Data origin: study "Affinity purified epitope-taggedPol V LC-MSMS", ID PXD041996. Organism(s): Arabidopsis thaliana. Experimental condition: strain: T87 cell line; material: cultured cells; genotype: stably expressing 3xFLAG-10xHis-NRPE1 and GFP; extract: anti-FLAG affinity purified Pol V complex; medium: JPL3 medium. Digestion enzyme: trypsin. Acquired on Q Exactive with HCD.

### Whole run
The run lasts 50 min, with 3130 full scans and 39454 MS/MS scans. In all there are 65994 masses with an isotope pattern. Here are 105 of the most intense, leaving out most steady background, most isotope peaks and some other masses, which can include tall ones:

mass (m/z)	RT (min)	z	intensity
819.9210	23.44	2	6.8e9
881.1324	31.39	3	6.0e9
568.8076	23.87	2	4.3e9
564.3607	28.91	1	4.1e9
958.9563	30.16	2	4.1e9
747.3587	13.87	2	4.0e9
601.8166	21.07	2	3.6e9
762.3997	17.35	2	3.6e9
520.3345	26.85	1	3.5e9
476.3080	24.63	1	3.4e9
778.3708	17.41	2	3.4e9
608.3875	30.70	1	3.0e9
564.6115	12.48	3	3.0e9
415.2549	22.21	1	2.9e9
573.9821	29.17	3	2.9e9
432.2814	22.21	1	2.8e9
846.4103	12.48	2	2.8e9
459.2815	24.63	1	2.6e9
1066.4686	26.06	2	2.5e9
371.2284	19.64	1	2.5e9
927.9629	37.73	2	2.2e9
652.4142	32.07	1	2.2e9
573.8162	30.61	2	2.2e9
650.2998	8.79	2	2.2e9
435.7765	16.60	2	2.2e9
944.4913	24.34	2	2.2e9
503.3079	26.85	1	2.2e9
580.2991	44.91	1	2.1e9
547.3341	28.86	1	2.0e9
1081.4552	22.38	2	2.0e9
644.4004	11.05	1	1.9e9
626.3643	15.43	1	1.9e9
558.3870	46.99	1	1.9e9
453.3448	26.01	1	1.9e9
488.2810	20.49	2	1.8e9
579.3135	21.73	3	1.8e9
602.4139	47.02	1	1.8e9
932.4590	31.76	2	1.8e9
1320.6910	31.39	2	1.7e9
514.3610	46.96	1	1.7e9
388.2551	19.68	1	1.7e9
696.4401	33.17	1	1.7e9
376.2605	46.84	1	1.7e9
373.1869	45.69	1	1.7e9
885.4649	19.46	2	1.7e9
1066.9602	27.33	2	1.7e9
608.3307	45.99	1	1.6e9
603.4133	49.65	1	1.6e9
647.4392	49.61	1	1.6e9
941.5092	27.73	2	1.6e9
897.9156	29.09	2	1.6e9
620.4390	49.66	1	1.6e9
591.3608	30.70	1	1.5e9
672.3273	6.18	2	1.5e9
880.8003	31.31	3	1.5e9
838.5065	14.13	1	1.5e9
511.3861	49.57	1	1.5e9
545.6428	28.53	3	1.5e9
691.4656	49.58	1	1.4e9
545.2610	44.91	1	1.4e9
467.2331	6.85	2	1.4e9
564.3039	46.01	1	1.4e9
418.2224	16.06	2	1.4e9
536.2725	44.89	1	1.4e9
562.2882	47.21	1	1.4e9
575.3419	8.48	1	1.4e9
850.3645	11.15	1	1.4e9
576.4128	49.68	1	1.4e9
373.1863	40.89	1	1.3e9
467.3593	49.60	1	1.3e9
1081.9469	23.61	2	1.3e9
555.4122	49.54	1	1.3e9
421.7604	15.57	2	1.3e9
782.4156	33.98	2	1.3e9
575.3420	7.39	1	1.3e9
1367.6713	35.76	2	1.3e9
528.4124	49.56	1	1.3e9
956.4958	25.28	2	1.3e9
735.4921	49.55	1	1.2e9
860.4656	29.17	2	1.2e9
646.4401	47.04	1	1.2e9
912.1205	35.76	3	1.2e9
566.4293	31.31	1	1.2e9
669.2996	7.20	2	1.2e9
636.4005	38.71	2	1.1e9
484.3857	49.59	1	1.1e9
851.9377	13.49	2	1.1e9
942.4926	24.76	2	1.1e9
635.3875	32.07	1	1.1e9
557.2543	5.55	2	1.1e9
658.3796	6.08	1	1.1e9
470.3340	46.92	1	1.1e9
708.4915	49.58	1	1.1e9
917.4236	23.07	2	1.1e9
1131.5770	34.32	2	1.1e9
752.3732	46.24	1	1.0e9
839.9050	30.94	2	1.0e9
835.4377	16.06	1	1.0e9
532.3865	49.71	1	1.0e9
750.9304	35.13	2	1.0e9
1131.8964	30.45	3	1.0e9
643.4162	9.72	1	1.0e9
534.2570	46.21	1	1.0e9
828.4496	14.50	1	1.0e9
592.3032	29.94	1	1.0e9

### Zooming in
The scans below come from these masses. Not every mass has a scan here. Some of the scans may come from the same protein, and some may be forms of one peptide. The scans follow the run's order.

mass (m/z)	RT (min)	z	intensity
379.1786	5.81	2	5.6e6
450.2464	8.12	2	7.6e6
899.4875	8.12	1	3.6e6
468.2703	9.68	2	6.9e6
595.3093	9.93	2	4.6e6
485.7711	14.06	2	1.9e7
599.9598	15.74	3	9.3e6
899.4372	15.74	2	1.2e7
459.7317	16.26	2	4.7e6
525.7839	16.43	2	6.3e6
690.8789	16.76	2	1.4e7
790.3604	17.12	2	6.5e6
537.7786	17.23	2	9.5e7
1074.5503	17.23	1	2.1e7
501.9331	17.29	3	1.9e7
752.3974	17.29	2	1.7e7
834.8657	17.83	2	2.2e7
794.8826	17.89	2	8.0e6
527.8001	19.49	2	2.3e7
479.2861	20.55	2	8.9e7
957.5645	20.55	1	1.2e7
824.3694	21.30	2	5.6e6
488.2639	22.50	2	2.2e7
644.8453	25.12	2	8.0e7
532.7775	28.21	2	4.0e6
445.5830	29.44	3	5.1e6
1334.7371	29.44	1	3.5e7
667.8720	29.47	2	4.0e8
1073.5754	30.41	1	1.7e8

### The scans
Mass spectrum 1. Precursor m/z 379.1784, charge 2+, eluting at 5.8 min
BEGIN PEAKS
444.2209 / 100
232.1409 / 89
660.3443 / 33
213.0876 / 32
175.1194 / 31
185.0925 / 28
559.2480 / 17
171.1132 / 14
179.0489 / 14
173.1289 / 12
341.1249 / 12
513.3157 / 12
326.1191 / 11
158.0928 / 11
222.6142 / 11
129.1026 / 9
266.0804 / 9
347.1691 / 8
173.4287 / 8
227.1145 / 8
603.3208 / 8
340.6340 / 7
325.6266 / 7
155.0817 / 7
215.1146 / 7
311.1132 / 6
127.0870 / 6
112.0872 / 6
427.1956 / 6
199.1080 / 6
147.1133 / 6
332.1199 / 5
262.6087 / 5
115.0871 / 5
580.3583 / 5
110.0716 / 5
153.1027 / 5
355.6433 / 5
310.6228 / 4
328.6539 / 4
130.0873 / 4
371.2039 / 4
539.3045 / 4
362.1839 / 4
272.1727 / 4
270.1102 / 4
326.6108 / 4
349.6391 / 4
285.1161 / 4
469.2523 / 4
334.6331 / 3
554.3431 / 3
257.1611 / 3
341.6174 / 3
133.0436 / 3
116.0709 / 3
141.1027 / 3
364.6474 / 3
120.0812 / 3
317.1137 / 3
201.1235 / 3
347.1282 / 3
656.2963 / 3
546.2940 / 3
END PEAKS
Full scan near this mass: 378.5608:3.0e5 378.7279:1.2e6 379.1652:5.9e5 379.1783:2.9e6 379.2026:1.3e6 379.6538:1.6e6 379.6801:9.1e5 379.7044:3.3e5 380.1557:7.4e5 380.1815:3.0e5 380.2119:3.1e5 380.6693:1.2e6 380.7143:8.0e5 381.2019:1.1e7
Assigned peaks: R-NH3 immonium at 112.0872 | y1-NH3 at 158.0928 | a2 at 171.1132 | y1 at 175.1194 | PD-CO internal at 185.0925 | b2 at 199.1080 | PD internal at 213.0876 | y2-NH3 at 215.1146 | y4^2 at 222.6142 | y2 at 232.1409 | PDG internal at 270.1102 | y6^2 at 328.6539 | y3 at 347.1691 | y4-NH3 at 427.1956 | y4 at 444.2209 | y5 at 559.2480 | y6 at 656.2963
Best hit: TPDPDGR 99%

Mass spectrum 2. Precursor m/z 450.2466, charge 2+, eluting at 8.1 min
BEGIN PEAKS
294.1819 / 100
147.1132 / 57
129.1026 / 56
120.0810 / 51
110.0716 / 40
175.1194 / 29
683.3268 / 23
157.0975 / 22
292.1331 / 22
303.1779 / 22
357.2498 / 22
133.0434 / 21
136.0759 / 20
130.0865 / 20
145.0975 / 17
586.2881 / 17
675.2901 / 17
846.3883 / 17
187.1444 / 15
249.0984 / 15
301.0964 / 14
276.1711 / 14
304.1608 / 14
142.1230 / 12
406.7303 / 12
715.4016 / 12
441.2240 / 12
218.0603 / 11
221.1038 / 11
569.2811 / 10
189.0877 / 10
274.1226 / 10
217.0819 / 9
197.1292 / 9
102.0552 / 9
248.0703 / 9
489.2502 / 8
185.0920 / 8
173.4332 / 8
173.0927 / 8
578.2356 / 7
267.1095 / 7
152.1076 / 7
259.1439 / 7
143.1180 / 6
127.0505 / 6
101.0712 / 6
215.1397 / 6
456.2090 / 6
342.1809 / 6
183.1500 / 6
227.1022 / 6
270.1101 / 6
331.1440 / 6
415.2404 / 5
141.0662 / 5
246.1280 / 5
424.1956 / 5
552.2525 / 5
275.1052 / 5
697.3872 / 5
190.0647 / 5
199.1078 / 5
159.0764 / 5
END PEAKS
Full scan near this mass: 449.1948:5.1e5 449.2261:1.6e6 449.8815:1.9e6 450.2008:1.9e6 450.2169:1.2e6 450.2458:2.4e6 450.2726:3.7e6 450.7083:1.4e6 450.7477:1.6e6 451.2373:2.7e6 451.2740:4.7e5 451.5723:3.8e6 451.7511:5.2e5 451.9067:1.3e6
Assigned peaks: Q immonium at 101.0712 | E immonium at 102.0552 | y1-H2O at 129.1026 | y1-NH3 at 130.0865 | y1 at 147.1132 | a2 at 157.0975 | b2 at 185.0920 | y3 at 357.2498 | y7^2 at 406.7303 | y6-H2O at 697.3872 | y6 at 715.4016
Best hit: SPETQPIK 90%

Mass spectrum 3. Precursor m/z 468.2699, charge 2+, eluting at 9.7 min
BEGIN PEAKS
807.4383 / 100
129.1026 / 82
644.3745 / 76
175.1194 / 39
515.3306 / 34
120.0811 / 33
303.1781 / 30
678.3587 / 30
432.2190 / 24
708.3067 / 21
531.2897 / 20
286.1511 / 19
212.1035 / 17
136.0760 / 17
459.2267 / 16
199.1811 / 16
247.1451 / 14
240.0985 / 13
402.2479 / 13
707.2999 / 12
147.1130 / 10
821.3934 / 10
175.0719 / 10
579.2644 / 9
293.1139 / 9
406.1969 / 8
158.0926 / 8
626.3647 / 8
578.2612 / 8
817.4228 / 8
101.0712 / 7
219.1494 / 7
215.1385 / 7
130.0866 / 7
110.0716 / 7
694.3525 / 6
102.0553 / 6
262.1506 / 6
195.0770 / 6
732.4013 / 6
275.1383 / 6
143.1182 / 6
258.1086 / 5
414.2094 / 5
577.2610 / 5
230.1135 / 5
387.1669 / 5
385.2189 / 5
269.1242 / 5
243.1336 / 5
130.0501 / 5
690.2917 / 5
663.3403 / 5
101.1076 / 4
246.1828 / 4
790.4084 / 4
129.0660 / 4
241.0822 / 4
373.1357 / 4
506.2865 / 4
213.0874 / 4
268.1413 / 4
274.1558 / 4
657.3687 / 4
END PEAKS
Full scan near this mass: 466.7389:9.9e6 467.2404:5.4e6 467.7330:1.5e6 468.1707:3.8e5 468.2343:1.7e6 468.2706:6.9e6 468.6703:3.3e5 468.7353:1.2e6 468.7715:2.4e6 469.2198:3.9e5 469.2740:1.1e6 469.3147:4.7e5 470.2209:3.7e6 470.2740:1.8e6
Assigned peaks: Q immonium at 101.0712 | a1 at 101.1076 | E immonium at 102.0553 | Y immonium at 136.0760 | y1-NH3 at 158.0926 | y1 at 175.1194 | EL-CO internal at 215.1385 | EL internal at 243.1336 | b2-H2O at 274.1558 | b2-NH3 at 275.1383 | y2-NH3 at 286.1511 | YE internal at 293.1139 | y2 at 303.1781 | y3-NH3 at 385.2189 | y3 at 402.2479 | YEL internal at 406.1969 | y4 at 515.3306 | y5-H2O at 626.3647 | y5 at 644.3745 | y6-NH3 at 790.4084 | y6 at 807.4383
Best hit: KYELVQR 99%

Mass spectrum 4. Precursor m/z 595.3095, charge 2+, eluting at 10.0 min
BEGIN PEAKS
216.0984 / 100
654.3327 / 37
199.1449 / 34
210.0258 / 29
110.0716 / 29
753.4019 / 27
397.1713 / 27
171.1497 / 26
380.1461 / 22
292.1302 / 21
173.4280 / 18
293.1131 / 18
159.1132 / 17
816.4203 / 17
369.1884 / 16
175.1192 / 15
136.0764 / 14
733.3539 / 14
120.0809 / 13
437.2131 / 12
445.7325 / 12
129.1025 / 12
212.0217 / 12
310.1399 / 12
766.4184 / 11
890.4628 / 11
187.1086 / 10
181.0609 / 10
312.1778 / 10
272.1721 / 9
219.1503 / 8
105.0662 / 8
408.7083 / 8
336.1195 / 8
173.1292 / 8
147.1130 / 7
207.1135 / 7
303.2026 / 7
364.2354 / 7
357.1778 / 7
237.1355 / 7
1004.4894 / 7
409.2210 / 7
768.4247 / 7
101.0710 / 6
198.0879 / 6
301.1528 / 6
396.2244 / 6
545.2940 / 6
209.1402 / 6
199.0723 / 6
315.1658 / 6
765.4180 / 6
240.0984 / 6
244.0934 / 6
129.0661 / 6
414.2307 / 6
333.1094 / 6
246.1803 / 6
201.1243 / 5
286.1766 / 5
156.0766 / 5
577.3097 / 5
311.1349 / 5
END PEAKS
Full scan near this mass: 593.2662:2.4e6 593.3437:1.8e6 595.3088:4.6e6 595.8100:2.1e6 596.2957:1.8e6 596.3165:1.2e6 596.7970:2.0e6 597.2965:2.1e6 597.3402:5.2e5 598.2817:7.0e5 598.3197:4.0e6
Assigned peaks: H immonium at 110.0716 | y1 at 175.1192 | y2 at 312.1778 | a4 at 409.2210 | b4 at 437.2131 | y8^2 at 445.7325 | y6 at 654.3327 | y7 at 753.4019 | y8 at 890.4628
Best hit: DALHVGGVEHR 99%

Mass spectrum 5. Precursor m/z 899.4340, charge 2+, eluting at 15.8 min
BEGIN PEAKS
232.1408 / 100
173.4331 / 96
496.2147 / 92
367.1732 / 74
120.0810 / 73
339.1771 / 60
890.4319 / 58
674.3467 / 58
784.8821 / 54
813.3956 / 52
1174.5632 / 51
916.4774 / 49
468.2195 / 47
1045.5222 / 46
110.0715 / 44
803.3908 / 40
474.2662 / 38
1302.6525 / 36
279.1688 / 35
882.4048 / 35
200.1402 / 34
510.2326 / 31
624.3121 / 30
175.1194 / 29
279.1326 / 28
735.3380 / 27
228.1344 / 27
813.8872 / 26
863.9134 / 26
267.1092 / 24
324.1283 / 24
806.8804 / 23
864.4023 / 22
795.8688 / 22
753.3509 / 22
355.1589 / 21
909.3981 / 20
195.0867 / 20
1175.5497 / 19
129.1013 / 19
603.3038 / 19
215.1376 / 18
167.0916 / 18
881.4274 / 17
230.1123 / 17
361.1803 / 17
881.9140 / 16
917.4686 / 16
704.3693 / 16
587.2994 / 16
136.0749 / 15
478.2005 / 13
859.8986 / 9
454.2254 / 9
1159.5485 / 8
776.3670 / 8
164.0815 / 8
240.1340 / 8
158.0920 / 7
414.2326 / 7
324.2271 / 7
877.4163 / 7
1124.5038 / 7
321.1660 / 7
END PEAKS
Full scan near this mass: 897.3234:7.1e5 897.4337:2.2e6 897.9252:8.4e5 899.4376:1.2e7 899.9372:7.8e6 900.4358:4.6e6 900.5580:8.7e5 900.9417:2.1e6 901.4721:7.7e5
Assigned peaks: H immonium at 110.0715 | y1-NH3 at 158.0920 | GH-CO internal at 167.0916 | y1 at 175.1194 | GH internal at 195.0867 | b3 at 230.1123 | y2 at 232.1408 | HE internal at 267.1092 | GHE internal at 324.1283 | a4 at 339.1771 | y3 at 361.1803 | b4 at 367.1732 | a5 at 468.2195 | y4 at 474.2662 | b5-H2O at 478.2005 | b5 at 496.2147 | y5 at 603.3038 | b6 at 624.3121 | y6 at 674.3467 | b7-H2O at 735.3380 | b7 at 753.3509 | y13-NH3^2 at 776.3670 | y13^2 at 784.8821 | y7 at 803.3908 | y14^2 at 813.3956 | y15^2 at 863.9134 | b8 at 882.4048 | prec-H2O^2 at 890.4319 | y8 at 916.4774 | y9 at 1045.5222 | b10 at 1124.5038 | y10 at 1174.5632 | y11 at 1302.6525
Best hit: ATGHEKEELEAELEGR 99%

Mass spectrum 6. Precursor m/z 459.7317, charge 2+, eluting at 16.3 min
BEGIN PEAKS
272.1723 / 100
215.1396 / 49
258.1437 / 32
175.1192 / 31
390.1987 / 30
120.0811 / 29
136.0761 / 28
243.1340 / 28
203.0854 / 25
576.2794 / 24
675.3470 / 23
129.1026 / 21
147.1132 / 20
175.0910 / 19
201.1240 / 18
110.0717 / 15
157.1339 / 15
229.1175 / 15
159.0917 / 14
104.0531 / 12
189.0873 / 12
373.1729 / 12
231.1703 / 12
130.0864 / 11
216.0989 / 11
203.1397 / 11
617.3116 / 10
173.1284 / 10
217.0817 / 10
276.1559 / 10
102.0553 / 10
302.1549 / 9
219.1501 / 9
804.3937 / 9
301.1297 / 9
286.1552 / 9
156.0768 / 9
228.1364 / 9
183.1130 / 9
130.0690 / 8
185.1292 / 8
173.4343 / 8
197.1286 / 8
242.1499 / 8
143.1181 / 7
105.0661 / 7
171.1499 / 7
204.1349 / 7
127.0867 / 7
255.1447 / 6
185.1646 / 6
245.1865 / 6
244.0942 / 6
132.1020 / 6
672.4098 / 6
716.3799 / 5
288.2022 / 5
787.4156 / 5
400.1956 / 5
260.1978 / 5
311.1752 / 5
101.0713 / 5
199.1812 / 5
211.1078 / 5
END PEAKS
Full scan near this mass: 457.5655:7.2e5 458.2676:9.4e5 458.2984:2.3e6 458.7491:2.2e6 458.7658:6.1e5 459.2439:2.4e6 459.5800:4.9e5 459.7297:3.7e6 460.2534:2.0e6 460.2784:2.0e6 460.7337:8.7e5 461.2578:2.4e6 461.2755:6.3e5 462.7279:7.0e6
Assigned peaks: M immonium at 104.0531 | a2 at 175.0910 | y1 at 175.1192 | b2 at 203.0854 | y2-NH3 at 255.1447 | y2 at 272.1723 | b3 at 302.1549 | y5 at 617.3116 | y6 at 716.3799 | y7 at 787.4156
Best hit: MAVVMDPR 98%

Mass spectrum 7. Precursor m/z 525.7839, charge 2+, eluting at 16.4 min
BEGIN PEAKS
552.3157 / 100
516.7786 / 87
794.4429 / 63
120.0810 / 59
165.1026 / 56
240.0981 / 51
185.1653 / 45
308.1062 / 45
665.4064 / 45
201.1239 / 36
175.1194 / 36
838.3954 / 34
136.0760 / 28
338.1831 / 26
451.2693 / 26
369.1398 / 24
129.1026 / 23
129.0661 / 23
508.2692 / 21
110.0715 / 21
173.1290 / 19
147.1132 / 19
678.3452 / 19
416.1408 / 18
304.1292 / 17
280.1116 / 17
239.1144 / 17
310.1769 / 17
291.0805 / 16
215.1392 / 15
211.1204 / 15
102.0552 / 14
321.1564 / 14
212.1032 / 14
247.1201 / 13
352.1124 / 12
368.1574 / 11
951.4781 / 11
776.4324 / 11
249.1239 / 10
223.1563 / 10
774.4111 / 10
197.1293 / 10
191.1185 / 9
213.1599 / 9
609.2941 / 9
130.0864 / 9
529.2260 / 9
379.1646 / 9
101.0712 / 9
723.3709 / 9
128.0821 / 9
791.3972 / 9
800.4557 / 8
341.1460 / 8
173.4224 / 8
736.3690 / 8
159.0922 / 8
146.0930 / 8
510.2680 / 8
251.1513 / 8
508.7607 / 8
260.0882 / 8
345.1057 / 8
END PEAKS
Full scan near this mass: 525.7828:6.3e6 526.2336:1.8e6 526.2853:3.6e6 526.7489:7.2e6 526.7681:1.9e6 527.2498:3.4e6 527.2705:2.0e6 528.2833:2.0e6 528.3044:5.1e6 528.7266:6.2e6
Assigned peaks: a1 at 101.0712 | E immonium at 102.0552 | Y immonium at 136.0760 | y1 at 175.1194 | IT-H2O internal at 197.1293 | IT internal at 215.1392 | b2-H2O at 239.1144 | b2-NH3 at 240.0981 | y2-NH3 at 321.1564 | y2 at 338.1831 | b3-H2O at 368.1574 | b3-NH3 at 369.1398 | y3 at 451.2693 | prec-H2O^2 at 516.7786 | y4 at 552.3157 | y5 at 665.4064 | y6-H2O at 776.4324 | y6 at 794.4429
Best hit: QQEITLYR 99%

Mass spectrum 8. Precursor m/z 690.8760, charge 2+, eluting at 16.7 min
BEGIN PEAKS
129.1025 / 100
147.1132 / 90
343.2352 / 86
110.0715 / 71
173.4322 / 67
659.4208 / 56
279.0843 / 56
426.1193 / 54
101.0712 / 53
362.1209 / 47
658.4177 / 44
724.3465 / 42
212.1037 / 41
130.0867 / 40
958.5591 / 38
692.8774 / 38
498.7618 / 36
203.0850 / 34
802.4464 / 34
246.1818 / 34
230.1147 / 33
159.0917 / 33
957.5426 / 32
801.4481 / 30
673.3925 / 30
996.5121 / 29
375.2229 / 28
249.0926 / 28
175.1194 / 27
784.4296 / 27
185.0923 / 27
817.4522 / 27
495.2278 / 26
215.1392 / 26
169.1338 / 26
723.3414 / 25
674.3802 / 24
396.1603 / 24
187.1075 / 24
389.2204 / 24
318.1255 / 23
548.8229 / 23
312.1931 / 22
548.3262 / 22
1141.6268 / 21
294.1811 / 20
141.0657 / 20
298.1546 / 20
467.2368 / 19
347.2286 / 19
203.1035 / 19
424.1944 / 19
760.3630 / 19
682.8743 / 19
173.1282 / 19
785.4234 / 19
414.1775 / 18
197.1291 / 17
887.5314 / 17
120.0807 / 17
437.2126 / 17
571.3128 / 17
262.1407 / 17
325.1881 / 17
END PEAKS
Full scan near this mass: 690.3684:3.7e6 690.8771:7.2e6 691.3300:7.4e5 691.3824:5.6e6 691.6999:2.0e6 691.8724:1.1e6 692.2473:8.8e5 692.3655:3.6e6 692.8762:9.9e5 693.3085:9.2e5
Assigned peaks: Q immonium at 101.0712 | H immonium at 110.0715 | y1-H2O at 129.1025 | y1-NH3 at 130.0867 | b2-H2O at 141.0657 | y1 at 147.1132 | y2 at 246.1818 | PLT-H2O internal at 294.1811 | PLT internal at 312.1931 | y3 at 347.2286 | b4 at 424.1944 | HALD internal at 437.2126 | b9^2 at 467.2368 | b5 at 495.2278 | y6 at 658.4177 | b7 at 723.3414 | y9 at 957.5426
Best hit: GTQHALDPLTTVK 90%

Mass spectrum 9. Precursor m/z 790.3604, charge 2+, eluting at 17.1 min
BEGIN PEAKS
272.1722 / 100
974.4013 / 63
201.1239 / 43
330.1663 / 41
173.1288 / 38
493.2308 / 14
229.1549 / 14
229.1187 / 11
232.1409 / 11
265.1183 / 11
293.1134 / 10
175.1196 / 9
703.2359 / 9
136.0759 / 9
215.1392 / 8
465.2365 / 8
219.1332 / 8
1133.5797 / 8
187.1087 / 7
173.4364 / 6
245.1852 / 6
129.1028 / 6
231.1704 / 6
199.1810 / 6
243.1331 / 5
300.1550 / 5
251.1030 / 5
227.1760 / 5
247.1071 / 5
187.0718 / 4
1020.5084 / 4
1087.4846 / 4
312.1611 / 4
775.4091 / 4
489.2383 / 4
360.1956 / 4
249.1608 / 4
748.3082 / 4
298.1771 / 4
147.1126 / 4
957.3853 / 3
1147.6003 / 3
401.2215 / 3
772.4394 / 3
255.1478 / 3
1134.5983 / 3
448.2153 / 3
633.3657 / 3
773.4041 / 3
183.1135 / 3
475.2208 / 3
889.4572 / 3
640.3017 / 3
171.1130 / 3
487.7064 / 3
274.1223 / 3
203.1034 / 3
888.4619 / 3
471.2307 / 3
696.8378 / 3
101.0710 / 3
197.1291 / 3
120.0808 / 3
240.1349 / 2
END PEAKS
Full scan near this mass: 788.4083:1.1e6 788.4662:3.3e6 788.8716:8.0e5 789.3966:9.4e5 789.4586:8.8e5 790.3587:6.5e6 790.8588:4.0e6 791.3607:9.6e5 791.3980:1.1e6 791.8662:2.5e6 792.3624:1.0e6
Assigned peaks: Y immonium at 136.0759 | a2 at 173.1288 | y1 at 175.1196 | b2-H2O at 183.1135 | b2 at 201.1239 | VE internal at 229.1187 | y2-NH3 at 255.1478 | EY-CO internal at 265.1183 | y2 at 272.1722 | EY internal at 293.1134 | b3 at 330.1663 | a4 at 465.2365 | b4-H2O at 475.2208 | y8^2 at 487.7064 | b4 at 493.2308 | PENSC(cam)D internal at 703.2359 | y6 at 748.3082 | y8 at 974.4013 | y9 at 1087.4846
Best hit: TVEYIPENSC(cam)DPR 99%

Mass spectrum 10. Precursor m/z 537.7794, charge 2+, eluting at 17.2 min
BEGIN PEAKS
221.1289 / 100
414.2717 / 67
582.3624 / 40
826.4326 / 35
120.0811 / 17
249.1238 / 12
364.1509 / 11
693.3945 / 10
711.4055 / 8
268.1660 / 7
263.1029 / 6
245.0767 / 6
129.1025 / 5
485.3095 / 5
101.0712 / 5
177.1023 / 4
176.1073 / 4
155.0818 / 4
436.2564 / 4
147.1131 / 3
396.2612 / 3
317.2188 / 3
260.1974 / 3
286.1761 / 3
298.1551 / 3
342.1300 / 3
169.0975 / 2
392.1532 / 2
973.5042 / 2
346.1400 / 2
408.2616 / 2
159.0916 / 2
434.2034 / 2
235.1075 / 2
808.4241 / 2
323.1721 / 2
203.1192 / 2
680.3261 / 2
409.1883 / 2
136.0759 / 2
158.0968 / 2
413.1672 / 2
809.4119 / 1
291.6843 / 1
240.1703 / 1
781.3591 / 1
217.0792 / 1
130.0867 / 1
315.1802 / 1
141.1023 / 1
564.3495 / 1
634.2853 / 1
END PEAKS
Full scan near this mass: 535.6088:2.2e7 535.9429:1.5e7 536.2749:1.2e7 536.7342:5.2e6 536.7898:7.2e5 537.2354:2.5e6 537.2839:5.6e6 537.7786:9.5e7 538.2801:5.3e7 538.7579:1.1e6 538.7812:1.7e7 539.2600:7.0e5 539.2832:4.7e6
Assigned peaks: F immonium at 120.0811 | y1-H2O at 129.1025 | y1-NH3 at 130.0867 | PA-CO internal at 141.1023 | y1 at 147.1131 | PG internal at 155.0818 | PA internal at 169.0975 | a2 at 221.1289 | FD-CO internal at 235.1075 | DE internal at 245.0767 | b2 at 249.1238 | y2 at 260.1974 | FD internal at 263.1029 | PGL internal at 268.1660 | y6^2 at 291.6843 | y3 at 317.2188 | PAPG internal at 323.1721 | DEP internal at 342.1300 | b3-H2O at 346.1400 | b3 at 364.1509 | y4-H2O at 396.2612 | DEPA internal at 413.1672 | y4 at 414.2717 | PAPGL internal at 436.2564 | y5 at 485.3095 | y6 at 582.3624 | y7-H2O at 693.3945 | y7 at 711.4055 | y8-H2O at 808.4241 | y8-NH3 at 809.4119 | y8 at 826.4326 | y9 at 973.5042
Best hit: TFDEPAPGLK 99%

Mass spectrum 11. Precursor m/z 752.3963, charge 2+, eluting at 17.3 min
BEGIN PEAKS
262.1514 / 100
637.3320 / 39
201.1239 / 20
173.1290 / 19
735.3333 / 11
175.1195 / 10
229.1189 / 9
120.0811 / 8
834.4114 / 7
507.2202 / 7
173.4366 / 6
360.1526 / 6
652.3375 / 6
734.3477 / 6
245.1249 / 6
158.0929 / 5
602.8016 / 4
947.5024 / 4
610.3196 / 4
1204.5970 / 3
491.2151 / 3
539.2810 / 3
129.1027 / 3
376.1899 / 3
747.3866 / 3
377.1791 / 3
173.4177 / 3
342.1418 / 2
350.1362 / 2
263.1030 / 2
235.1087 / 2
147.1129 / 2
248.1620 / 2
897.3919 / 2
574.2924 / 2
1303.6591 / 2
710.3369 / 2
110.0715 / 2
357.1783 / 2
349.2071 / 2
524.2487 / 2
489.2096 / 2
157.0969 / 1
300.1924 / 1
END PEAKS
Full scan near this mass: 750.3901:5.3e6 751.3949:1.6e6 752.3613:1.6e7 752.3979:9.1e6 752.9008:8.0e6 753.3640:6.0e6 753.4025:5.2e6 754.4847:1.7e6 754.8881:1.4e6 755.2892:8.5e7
Assigned peaks: H immonium at 110.0715 | F immonium at 120.0811 | y1-H2O at 129.1027 | y1 at 147.1129 | a2 at 173.1290 | b2 at 201.1239 | y2 at 248.1620 | b3 at 300.1924 | y3 at 349.2071 | VGAE internal at 357.1783 | b6-H2O at 539.2810 | y10^2 at 574.2924 | y11^2 at 602.8016 | y5 at 610.3196 | y12^2 at 652.3375 | y6 at 747.3866 | y7 at 834.4114 | y8 at 947.5024 | y11 at 1204.5970 | y12 at 1303.6591
Best hit: TVVGAEISHNFTTK 99%

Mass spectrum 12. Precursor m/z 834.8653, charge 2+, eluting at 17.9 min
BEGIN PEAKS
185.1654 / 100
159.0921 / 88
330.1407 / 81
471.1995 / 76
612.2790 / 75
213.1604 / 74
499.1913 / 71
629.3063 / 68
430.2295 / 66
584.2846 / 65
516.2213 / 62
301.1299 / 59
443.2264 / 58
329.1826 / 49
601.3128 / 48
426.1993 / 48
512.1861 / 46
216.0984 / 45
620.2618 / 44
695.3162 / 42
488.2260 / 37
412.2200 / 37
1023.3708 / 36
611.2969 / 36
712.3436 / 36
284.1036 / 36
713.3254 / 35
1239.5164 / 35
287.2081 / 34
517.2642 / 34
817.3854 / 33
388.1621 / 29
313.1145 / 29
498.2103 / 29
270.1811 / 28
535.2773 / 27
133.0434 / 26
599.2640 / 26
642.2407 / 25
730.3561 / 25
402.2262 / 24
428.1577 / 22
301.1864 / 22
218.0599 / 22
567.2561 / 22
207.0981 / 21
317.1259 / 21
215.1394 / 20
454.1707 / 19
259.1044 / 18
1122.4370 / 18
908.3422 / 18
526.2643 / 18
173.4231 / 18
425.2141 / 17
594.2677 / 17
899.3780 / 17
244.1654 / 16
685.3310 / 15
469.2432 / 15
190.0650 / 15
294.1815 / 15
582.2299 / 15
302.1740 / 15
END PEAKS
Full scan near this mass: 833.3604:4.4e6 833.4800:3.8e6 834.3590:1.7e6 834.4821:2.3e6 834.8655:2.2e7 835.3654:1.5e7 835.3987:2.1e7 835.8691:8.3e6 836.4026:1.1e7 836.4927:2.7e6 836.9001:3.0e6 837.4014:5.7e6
Assigned peaks: C(cam) immonium at 133.0434 | a2 at 185.1654 | b2 at 213.1604 | b3 at 270.1811 | y4 at 469.2432 | b6 at 584.2846 | y12^2 at 620.2618 | y8 at 899.3780 | y12 at 1239.5164
Best hit: IVGC(cam)PGGEGEDEHDVV 85%

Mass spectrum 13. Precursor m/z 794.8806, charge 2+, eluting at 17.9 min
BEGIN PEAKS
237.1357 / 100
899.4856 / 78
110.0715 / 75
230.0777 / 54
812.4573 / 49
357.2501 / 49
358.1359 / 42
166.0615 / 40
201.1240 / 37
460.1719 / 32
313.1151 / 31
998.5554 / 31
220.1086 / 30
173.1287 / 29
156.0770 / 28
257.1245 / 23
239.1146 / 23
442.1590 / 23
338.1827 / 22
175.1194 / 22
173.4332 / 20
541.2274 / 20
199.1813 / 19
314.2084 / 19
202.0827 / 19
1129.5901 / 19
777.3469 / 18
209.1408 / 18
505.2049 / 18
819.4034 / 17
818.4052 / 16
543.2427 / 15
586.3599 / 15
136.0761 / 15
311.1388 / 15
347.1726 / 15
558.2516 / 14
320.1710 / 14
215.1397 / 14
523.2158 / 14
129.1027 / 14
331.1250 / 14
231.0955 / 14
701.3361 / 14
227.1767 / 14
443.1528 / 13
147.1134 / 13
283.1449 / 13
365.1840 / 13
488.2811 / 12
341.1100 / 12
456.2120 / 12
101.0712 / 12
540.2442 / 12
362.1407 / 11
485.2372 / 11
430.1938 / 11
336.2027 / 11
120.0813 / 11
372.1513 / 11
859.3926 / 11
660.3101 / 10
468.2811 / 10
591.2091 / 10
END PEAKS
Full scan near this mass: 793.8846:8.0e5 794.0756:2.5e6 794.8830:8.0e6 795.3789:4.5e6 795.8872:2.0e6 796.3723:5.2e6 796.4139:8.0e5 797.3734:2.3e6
Assigned peaks: Q immonium at 101.0712 | y1-H2O at 129.1027 | y1 at 147.1134 | a2 at 202.0827 | b2 at 230.0777 | b3-H2O at 313.1151 | b3 at 331.1250 | y3 at 357.2501 | TEM internal at 362.1407 | b4-H2O at 442.1590 | PETQ internal at 456.2120 | b4 at 460.1719 | y4-NH3 at 468.2811 | y5 at 586.3599 | b5 at 591.2091 | y7 at 812.4573 | y8 at 899.4856 | y9 at 998.5554 | y10 at 1129.5901
Best hit: NDTEMVSPETQPIK 99%

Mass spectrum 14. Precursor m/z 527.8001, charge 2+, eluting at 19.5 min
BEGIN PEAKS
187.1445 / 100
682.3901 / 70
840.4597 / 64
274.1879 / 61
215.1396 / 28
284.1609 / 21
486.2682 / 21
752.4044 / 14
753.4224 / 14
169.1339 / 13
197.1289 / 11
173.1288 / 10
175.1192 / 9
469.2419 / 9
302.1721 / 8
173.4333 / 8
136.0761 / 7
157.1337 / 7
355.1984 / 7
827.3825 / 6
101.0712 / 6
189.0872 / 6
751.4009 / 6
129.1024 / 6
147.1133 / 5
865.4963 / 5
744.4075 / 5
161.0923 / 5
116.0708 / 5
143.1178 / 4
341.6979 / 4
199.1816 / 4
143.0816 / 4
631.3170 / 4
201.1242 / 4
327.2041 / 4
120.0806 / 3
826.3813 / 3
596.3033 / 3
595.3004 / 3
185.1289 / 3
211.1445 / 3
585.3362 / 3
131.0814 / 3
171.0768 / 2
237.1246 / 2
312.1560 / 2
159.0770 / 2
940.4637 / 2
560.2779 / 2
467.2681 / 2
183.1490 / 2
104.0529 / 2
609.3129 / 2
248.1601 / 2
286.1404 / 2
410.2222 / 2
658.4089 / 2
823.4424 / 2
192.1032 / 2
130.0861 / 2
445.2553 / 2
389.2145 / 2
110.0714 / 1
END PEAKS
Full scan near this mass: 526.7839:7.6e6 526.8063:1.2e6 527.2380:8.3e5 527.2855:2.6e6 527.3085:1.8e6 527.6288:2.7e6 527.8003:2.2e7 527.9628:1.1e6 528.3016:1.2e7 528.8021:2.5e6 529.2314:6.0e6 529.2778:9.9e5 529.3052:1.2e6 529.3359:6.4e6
Assigned peaks: SA-CO internal at 131.0814 | SA internal at 159.0770 | LS-CO internal at 173.1288 | y1 at 175.1192 | a2 at 187.1445 | b2-H2O at 197.1289 | LS internal at 201.1242 | b2 at 215.1396 | y2 at 274.1879 | b3-H2O at 284.1609 | b3 at 302.1721 | VPD internal at 312.1560 | y6^2 at 341.6979 | b4-H2O at 355.1984 | y3 at 389.2145 | y4-NH3 at 469.2419 | y4 at 486.2682 | y5 at 585.3362 | y6 at 682.3901 | y7 at 753.4224 | y8 at 840.4597
Best hit: TLSAPVPDVR 99%

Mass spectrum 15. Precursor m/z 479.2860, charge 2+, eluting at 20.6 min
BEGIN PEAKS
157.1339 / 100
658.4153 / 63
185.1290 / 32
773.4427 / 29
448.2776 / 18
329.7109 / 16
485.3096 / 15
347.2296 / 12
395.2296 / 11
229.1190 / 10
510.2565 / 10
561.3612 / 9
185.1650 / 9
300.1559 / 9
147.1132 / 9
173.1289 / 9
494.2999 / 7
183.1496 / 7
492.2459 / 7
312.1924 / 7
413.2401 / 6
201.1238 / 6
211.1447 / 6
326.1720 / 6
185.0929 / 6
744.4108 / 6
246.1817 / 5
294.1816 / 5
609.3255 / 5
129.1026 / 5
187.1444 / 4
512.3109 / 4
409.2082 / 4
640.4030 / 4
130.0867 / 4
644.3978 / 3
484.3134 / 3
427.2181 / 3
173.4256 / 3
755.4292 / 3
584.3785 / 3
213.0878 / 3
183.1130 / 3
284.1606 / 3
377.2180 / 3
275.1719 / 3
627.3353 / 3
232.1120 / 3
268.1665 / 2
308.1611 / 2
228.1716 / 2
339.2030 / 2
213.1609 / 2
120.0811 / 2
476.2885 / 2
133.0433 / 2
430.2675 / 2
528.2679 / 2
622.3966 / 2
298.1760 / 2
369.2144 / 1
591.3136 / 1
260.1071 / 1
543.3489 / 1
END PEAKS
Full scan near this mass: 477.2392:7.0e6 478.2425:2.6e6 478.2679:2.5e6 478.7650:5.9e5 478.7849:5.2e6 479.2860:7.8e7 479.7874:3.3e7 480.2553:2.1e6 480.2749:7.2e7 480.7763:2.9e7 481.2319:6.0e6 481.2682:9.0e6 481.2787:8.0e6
Against scan 8, the neutral mass is about 423.18 Da lighter. Shared peaks include scan 8's y1, y2, y3 and y6. Shifted by that mass: scan 8's b7 to 300.1559 (b3 here).
Assigned peaks: y1-H2O at 129.1026 | y1-NH3 at 130.0867 | y1 at 147.1132 | a2 at 157.1339 | TV-CO internal at 173.1289 | TV-H2O internal at 183.1130 | PL-CO internal at 183.1496 | DP-CO internal at 185.0929 | b2 at 185.1290 | TV internal at 201.1238 | PL internal at 211.1447 | DP internal at 213.0878 | y2-H2O at 228.1716 | LD internal at 229.1190 | y2 at 246.1817 | PLT-H2O internal at 294.1816 | b3 at 300.1559 | PLT internal at 312.1924 | LDP internal at 326.1720 | y6^2 at 329.7109 | y3 at 347.2296 | PLTT internal at 413.2401 | DPLT internal at 427.2181 | y4-H2O at 430.2675 | y4 at 448.2776 | PLTTV internal at 512.3109 | y5-H2O at 543.3489 | y5 at 561.3612 | y6-H2O at 640.4030 | y6 at 658.4153 | y7-H2O at 755.4292 | y7 at 773.4427
Best hit: ALDPLTTVK 99%

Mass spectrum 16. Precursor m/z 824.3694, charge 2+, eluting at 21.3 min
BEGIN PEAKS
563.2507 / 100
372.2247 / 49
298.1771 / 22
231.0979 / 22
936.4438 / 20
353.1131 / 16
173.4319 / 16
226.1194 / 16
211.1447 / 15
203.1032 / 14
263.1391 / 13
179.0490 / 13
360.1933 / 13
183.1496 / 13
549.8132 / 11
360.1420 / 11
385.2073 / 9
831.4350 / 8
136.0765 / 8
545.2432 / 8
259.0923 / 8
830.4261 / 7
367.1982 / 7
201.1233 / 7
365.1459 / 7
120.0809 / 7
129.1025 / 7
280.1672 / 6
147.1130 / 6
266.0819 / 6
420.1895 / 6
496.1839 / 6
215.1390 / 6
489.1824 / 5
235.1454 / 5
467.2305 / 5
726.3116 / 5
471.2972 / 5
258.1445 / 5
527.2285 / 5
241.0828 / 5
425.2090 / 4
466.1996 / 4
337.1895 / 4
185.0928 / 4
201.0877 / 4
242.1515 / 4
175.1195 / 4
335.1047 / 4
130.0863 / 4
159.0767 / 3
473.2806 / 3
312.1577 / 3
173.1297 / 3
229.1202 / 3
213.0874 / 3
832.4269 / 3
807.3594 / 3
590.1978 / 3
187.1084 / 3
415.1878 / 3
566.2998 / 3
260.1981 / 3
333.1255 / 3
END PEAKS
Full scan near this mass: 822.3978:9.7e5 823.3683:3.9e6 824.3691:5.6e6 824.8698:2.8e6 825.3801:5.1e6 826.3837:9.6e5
Assigned peaks: y1-H2O at 129.1025 | y1-NH3 at 130.0863 | y1 at 147.1130 | a2 at 203.1032 | b2-H2O at 213.0874 | b2 at 231.0979 | y2-NH3 at 258.1445 | b3 at 360.1420 | y3 at 372.2247 | y4 at 471.2972 | b4 at 489.1824 | y7 at 830.4261
Best hit: TEEEVDDPMMVPQK 99%

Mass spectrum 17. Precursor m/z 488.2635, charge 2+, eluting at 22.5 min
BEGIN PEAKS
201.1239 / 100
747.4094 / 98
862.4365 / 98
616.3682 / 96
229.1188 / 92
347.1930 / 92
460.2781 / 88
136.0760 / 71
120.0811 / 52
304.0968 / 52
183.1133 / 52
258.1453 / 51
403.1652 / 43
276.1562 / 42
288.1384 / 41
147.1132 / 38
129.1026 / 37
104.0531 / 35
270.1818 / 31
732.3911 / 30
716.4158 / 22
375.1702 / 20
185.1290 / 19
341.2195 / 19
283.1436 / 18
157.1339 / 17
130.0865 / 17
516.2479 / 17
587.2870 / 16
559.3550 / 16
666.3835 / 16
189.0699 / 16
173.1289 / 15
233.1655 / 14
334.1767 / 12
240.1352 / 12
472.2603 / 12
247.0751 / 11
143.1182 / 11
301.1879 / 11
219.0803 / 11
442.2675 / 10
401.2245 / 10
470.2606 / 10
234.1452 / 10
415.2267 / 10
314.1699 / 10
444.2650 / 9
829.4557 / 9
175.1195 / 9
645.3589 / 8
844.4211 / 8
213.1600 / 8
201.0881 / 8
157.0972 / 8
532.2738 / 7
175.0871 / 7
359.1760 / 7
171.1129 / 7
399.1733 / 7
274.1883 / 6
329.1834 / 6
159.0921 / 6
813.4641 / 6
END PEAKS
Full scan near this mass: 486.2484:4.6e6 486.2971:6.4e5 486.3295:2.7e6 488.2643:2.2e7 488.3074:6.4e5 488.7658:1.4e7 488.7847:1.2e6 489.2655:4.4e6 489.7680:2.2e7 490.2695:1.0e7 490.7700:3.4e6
Assigned peaks: M immonium at 104.0531 | y1-H2O at 129.1026 | y1-NH3 at 130.0865 | y1 at 147.1132 | GV internal at 157.0972 | LA-CO internal at 157.1339 | LA internal at 185.1290 | MG internal at 189.0699 | AE internal at 201.0881 | a2 at 201.1239 | VL internal at 213.1600 | DM-CO internal at 219.0803 | b2 at 229.1188 | DM internal at 247.0751 | y2-H2O at 258.1453 | GVL internal at 270.1818 | y2 at 276.1562 | MGV internal at 288.1384 | DMG internal at 304.0968 | LAE internal at 314.1699 | y3-H2O at 329.1834 | GVLA internal at 341.2195 | y3 at 347.1930 | b4-H2O at 399.1733 | MGVL internal at 401.2245 | DMGV internal at 403.1652 | y4-H2O at 442.2675 | y4 at 460.2781 | b5 at 516.2479 | y6 at 616.3682 | y7 at 747.4094 | y8-H2O at 844.4211 | y8 at 862.4365
Best hit: IDMGVLAEK 99%

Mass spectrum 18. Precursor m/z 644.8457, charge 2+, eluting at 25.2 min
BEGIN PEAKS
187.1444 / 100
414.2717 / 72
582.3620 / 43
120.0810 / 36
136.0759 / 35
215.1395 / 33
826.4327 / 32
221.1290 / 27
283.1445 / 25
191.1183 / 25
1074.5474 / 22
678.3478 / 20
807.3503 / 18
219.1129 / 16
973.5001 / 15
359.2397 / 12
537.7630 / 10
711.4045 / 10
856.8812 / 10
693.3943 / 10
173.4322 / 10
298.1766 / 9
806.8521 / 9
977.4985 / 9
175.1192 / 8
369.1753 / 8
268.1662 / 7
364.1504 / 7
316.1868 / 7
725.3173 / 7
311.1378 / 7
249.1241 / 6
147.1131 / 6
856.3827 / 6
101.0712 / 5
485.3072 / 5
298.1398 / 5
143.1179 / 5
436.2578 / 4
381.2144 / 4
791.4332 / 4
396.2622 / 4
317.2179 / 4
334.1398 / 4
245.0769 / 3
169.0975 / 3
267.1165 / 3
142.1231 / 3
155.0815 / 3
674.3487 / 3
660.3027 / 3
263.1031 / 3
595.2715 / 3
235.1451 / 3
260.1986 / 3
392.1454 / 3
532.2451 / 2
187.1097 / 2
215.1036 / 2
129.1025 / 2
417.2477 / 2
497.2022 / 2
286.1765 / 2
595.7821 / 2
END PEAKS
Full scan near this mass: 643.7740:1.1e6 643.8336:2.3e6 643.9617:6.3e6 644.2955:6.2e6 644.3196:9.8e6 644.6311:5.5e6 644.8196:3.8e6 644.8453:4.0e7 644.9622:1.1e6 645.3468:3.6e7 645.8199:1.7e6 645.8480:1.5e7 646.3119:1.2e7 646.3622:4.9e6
Against scan 10, this peptide measures about 214.13 Da heavier. Recurring here: scan 10's y2, y3, y4, y5, y6, y7, y8 and y9.
Assigned peaks: F immonium at 120.0810 | y1-H2O at 129.1025 | y1 at 147.1131 | PG internal at 155.0815 | PA internal at 169.0975 | a2 at 187.1444 | b2 at 215.1395 | TF-CO internal at 221.1290 | DE internal at 245.0769 | TF internal at 249.1241 | y2 at 260.1986 | FD internal at 263.1031 | PGL internal at 268.1662 | EPA internal at 298.1398 | b3-H2O at 298.1766 | b3 at 316.1868 | y3 at 317.2179 | TFD internal at 364.1504 | FDE internal at 392.1454 | y4-H2O at 396.2622 | y4 at 414.2717 | PAPGL internal at 436.2578 | y5 at 485.3072 | y6 at 582.3620 | y7-H2O at 693.3943 | y7 at 711.4045 | y8 at 826.4327 | y9 at 973.5001 | y10 at 1074.5474
Best hit: TLTFDEPAPGLK 99%

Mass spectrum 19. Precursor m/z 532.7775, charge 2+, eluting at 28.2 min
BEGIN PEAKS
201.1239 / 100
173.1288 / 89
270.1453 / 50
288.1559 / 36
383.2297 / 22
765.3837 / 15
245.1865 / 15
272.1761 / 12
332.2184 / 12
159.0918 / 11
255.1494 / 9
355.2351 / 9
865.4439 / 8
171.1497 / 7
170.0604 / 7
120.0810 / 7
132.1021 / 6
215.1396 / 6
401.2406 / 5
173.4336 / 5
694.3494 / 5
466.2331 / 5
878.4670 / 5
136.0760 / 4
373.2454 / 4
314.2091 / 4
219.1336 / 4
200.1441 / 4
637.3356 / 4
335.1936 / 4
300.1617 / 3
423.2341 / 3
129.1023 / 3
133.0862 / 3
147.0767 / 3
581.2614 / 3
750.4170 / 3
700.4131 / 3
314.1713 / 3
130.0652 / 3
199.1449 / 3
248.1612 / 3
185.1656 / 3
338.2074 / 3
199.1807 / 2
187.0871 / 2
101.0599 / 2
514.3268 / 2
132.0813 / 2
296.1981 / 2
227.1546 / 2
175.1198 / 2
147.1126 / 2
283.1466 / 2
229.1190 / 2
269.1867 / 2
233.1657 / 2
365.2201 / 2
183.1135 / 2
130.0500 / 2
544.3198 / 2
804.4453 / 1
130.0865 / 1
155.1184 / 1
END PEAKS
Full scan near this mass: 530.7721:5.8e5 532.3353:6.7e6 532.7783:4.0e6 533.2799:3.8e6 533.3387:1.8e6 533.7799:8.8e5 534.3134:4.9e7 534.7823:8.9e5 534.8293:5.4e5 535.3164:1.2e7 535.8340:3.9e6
Assigned peaks: y1-H2O at 129.1023 | y1-NH3 at 130.0865 | y1 at 147.1126 | W immonium at 159.0918 | y2 at 248.1612 | a2 at 272.1761 | y3 at 335.1936 | y4 at 466.2331 | y5 at 581.2614 | y6 at 694.3494 | y7 at 765.3837 | y8 at 878.4670
Best hit: WLALDMSTK 90%
Further peaks fit a co-eluting peptide: VVDIVDTFR, charge 2, m/z 532.29; its peaks: y1 at 175.1198 | b2 at 199.1449 | b3 at 314.1713 | y3 at 423.2341 | y5 at 637.3356 | y6 at 750.4170 | y7 at 865.4439

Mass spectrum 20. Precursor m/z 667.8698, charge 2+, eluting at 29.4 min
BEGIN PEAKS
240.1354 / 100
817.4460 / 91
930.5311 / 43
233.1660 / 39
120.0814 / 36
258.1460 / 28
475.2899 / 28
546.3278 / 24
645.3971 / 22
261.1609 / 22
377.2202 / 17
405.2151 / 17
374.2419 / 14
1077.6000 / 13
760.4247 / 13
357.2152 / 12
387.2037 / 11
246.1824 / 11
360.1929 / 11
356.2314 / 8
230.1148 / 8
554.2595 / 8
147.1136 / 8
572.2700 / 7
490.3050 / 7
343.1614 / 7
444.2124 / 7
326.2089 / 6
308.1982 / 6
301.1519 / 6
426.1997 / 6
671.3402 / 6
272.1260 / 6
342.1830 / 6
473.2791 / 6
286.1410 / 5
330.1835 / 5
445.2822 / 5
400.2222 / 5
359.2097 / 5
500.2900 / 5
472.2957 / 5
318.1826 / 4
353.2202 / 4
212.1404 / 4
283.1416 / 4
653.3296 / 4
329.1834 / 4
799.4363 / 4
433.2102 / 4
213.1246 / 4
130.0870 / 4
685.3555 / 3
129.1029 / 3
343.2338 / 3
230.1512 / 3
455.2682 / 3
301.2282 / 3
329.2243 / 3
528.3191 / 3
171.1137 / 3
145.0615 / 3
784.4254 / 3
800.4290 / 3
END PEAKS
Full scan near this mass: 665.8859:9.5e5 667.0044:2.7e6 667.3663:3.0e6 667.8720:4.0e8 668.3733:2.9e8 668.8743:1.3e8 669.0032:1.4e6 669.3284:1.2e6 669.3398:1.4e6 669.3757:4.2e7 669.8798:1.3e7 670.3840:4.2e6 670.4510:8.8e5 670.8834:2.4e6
Assigned peaks: F immonium at 120.0814 | y1-H2O at 129.1029 | y1-NH3 at 130.0870 | b2 at 145.0615 | y1 at 147.1136 | LG internal at 171.1137 | TQ internal at 230.1148 | a3 at 230.1512 | LF-CO internal at 233.1660 | b3-H2O at 240.1354 | y2 at 246.1824 | b3 at 258.1460 | LF internal at 261.1609 | GDV internal at 272.1260 | ATQ-H2O internal at 283.1416 | LGD internal at 286.1410 | ATQ internal at 301.1519 | FLG internal at 318.1826 | TQV internal at 329.1834 | GDVA internal at 343.1614 | y3-H2O at 356.2314 | y3-NH3 at 357.2152 | y3 at 374.2419 | a4 at 377.2202 | b4-H2O at 387.2037 | y8-H2O^2 at 400.2222 | b4 at 405.2151 | FLGD internal at 433.2102 | y4 at 475.2899 | b5-H2O at 500.2900 | y5-H2O at 528.3191 | y5 at 546.3278 | y6 at 645.3971 | y7 at 760.4247 | y8-H2O at 799.4363 | y8 at 817.4460 | y9 at 930.5311 | y10 at 1077.6000
Best hit: GSLFLGDVATQVK 99%

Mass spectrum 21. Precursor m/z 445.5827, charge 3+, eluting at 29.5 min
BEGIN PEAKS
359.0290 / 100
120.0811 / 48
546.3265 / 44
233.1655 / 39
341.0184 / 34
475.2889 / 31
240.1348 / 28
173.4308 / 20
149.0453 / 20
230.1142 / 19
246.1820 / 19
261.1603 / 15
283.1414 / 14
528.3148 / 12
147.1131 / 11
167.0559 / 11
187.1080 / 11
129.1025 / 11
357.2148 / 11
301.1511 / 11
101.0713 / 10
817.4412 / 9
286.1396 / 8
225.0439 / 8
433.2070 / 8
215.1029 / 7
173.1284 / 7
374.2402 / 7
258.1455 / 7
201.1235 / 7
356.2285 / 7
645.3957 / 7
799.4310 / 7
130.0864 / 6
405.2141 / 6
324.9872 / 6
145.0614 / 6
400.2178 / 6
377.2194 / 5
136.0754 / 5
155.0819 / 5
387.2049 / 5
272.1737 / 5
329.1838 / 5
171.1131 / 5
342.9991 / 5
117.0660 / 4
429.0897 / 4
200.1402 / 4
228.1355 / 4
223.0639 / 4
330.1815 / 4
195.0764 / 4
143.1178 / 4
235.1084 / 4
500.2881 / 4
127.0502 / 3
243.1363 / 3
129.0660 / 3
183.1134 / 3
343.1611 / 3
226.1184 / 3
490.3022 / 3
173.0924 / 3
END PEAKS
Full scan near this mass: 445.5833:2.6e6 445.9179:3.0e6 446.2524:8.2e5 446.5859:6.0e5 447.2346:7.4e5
Same neutral mass as scan 20, at another charge and at about the same time. Shared peaks include that scan's b4, y1, y2, y3, y4, y5, y6 and y8.
Assigned peaks: Q immonium at 101.0713 | a2 at 117.0660 | F immonium at 120.0811 | b2-H2O at 127.0502 | y1-H2O at 129.1025 | y1-NH3 at 130.0864 | b2 at 145.0614 | y1 at 147.1131 | b3-H2O at 240.1348 | y2 at 246.1820 | b3 at 258.1455 | ATQ-H2O internal at 283.1414 | LGD internal at 286.1396 | ATQ internal at 301.1511 | TQV internal at 329.1838 | GDVA internal at 343.1611 | y3-H2O at 356.2285 | y3-NH3 at 357.2148 | y3 at 374.2402 | a4 at 377.2194 | b4-H2O at 387.2049 | y8-H2O^2 at 400.2178 | b4 at 405.2141 | FLGD internal at 433.2070 | y4 at 475.2889 | b5-H2O at 500.2881 | y5-H2O at 528.3148 | y5 at 546.3265 | y6 at 645.3957 | y8-H2O at 799.4310 | y8 at 817.4412
Best hit: GSLFLGDVATQVK 99%

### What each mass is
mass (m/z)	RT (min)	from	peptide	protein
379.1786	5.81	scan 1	TPDPDGR	MSRB2 (or a close relative)
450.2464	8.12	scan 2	SPETQPIK	HAT
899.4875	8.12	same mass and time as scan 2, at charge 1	SPETQPIK	HAT
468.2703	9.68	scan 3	KYELVQR	KPNB1
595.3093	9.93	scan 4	DALHVGGVEHR	PSL5
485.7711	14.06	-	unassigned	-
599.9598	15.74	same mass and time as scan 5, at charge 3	ATGHEKEELEAELEGR	COX5B-1
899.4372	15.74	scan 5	ATGHEKEELEAELEGR	COX5B-1
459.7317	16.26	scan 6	MAVVMDPR	HAT
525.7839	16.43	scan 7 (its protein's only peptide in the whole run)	QQEITLYR	VPS26B (or a close relative) (rests on one peptide)
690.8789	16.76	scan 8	GTQHALDPLTTVK	VDAC3
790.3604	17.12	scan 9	TVEYIPENSC(cam)DPR	ACC2
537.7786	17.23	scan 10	TFDEPAPGLK	VDAC3
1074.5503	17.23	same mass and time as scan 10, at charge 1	TFDEPAPGLK	VDAC3
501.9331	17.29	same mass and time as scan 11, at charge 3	TVVGAEISHNFTTK	VDAC3
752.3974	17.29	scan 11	TVVGAEISHNFTTK	VDAC3
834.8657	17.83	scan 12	IVGC(cam)PGGEGEDEHDVV	COX5B-1 (or a close relative)
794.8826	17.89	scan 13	NDTEMVSPETQPIK	HAT
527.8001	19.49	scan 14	TLSAPVPDVR	KPNB1
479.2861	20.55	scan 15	ALDPLTTVK	VDAC3
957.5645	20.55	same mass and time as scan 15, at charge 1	ALDPLTTVK	VDAC3
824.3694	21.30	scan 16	TEEEVDDPMMVPQK	ASA2
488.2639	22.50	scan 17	IDMGVLAEK	TIF3E1
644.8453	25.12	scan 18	TLTFDEPAPGLK	VDAC3
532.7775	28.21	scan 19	WLALDMSTK	KPNB1
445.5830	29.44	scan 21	GSLFLGDVATQVK	VDAC3
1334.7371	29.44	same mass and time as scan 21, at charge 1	GSLFLGDVATQVK	VDAC3
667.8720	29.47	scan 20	GSLFLGDVATQVK	VDAC3
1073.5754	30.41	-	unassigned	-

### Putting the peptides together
- Scans 2, 6 and 13: 3 peptides of Zinc finger BED domain-containing protein DAYSLEEPER (HAT, Q9M2N5). These scans cover residues 12-19, 49-62 and 512-519 of its 696 residues.
- Scans 3, 14 and 19: 3 peptides of Importin subunit beta-1 (KPNB1, Q9FJD4). These scans cover residues 75-90 and 100-109 of its 870 residues.
- Scans 5 and 12: 2 peptides of Cytochrome c oxidase subunit 5b-1, mitochondrial (COX5B-1, Q9LW15). These scans cover residues 75-90 and 119-134 of its 176 residues. 1 of the peptides could also come from a close relative.
- Scans 8, 10, 11, 15, 18, 20 and 21: 6 peptides of Mitochondrial outer membrane protein porin 3 (VDAC3, Q9SMX3). These scans cover residues 49-61, 80-91, 194-207 and 214-226 of its 274 residues.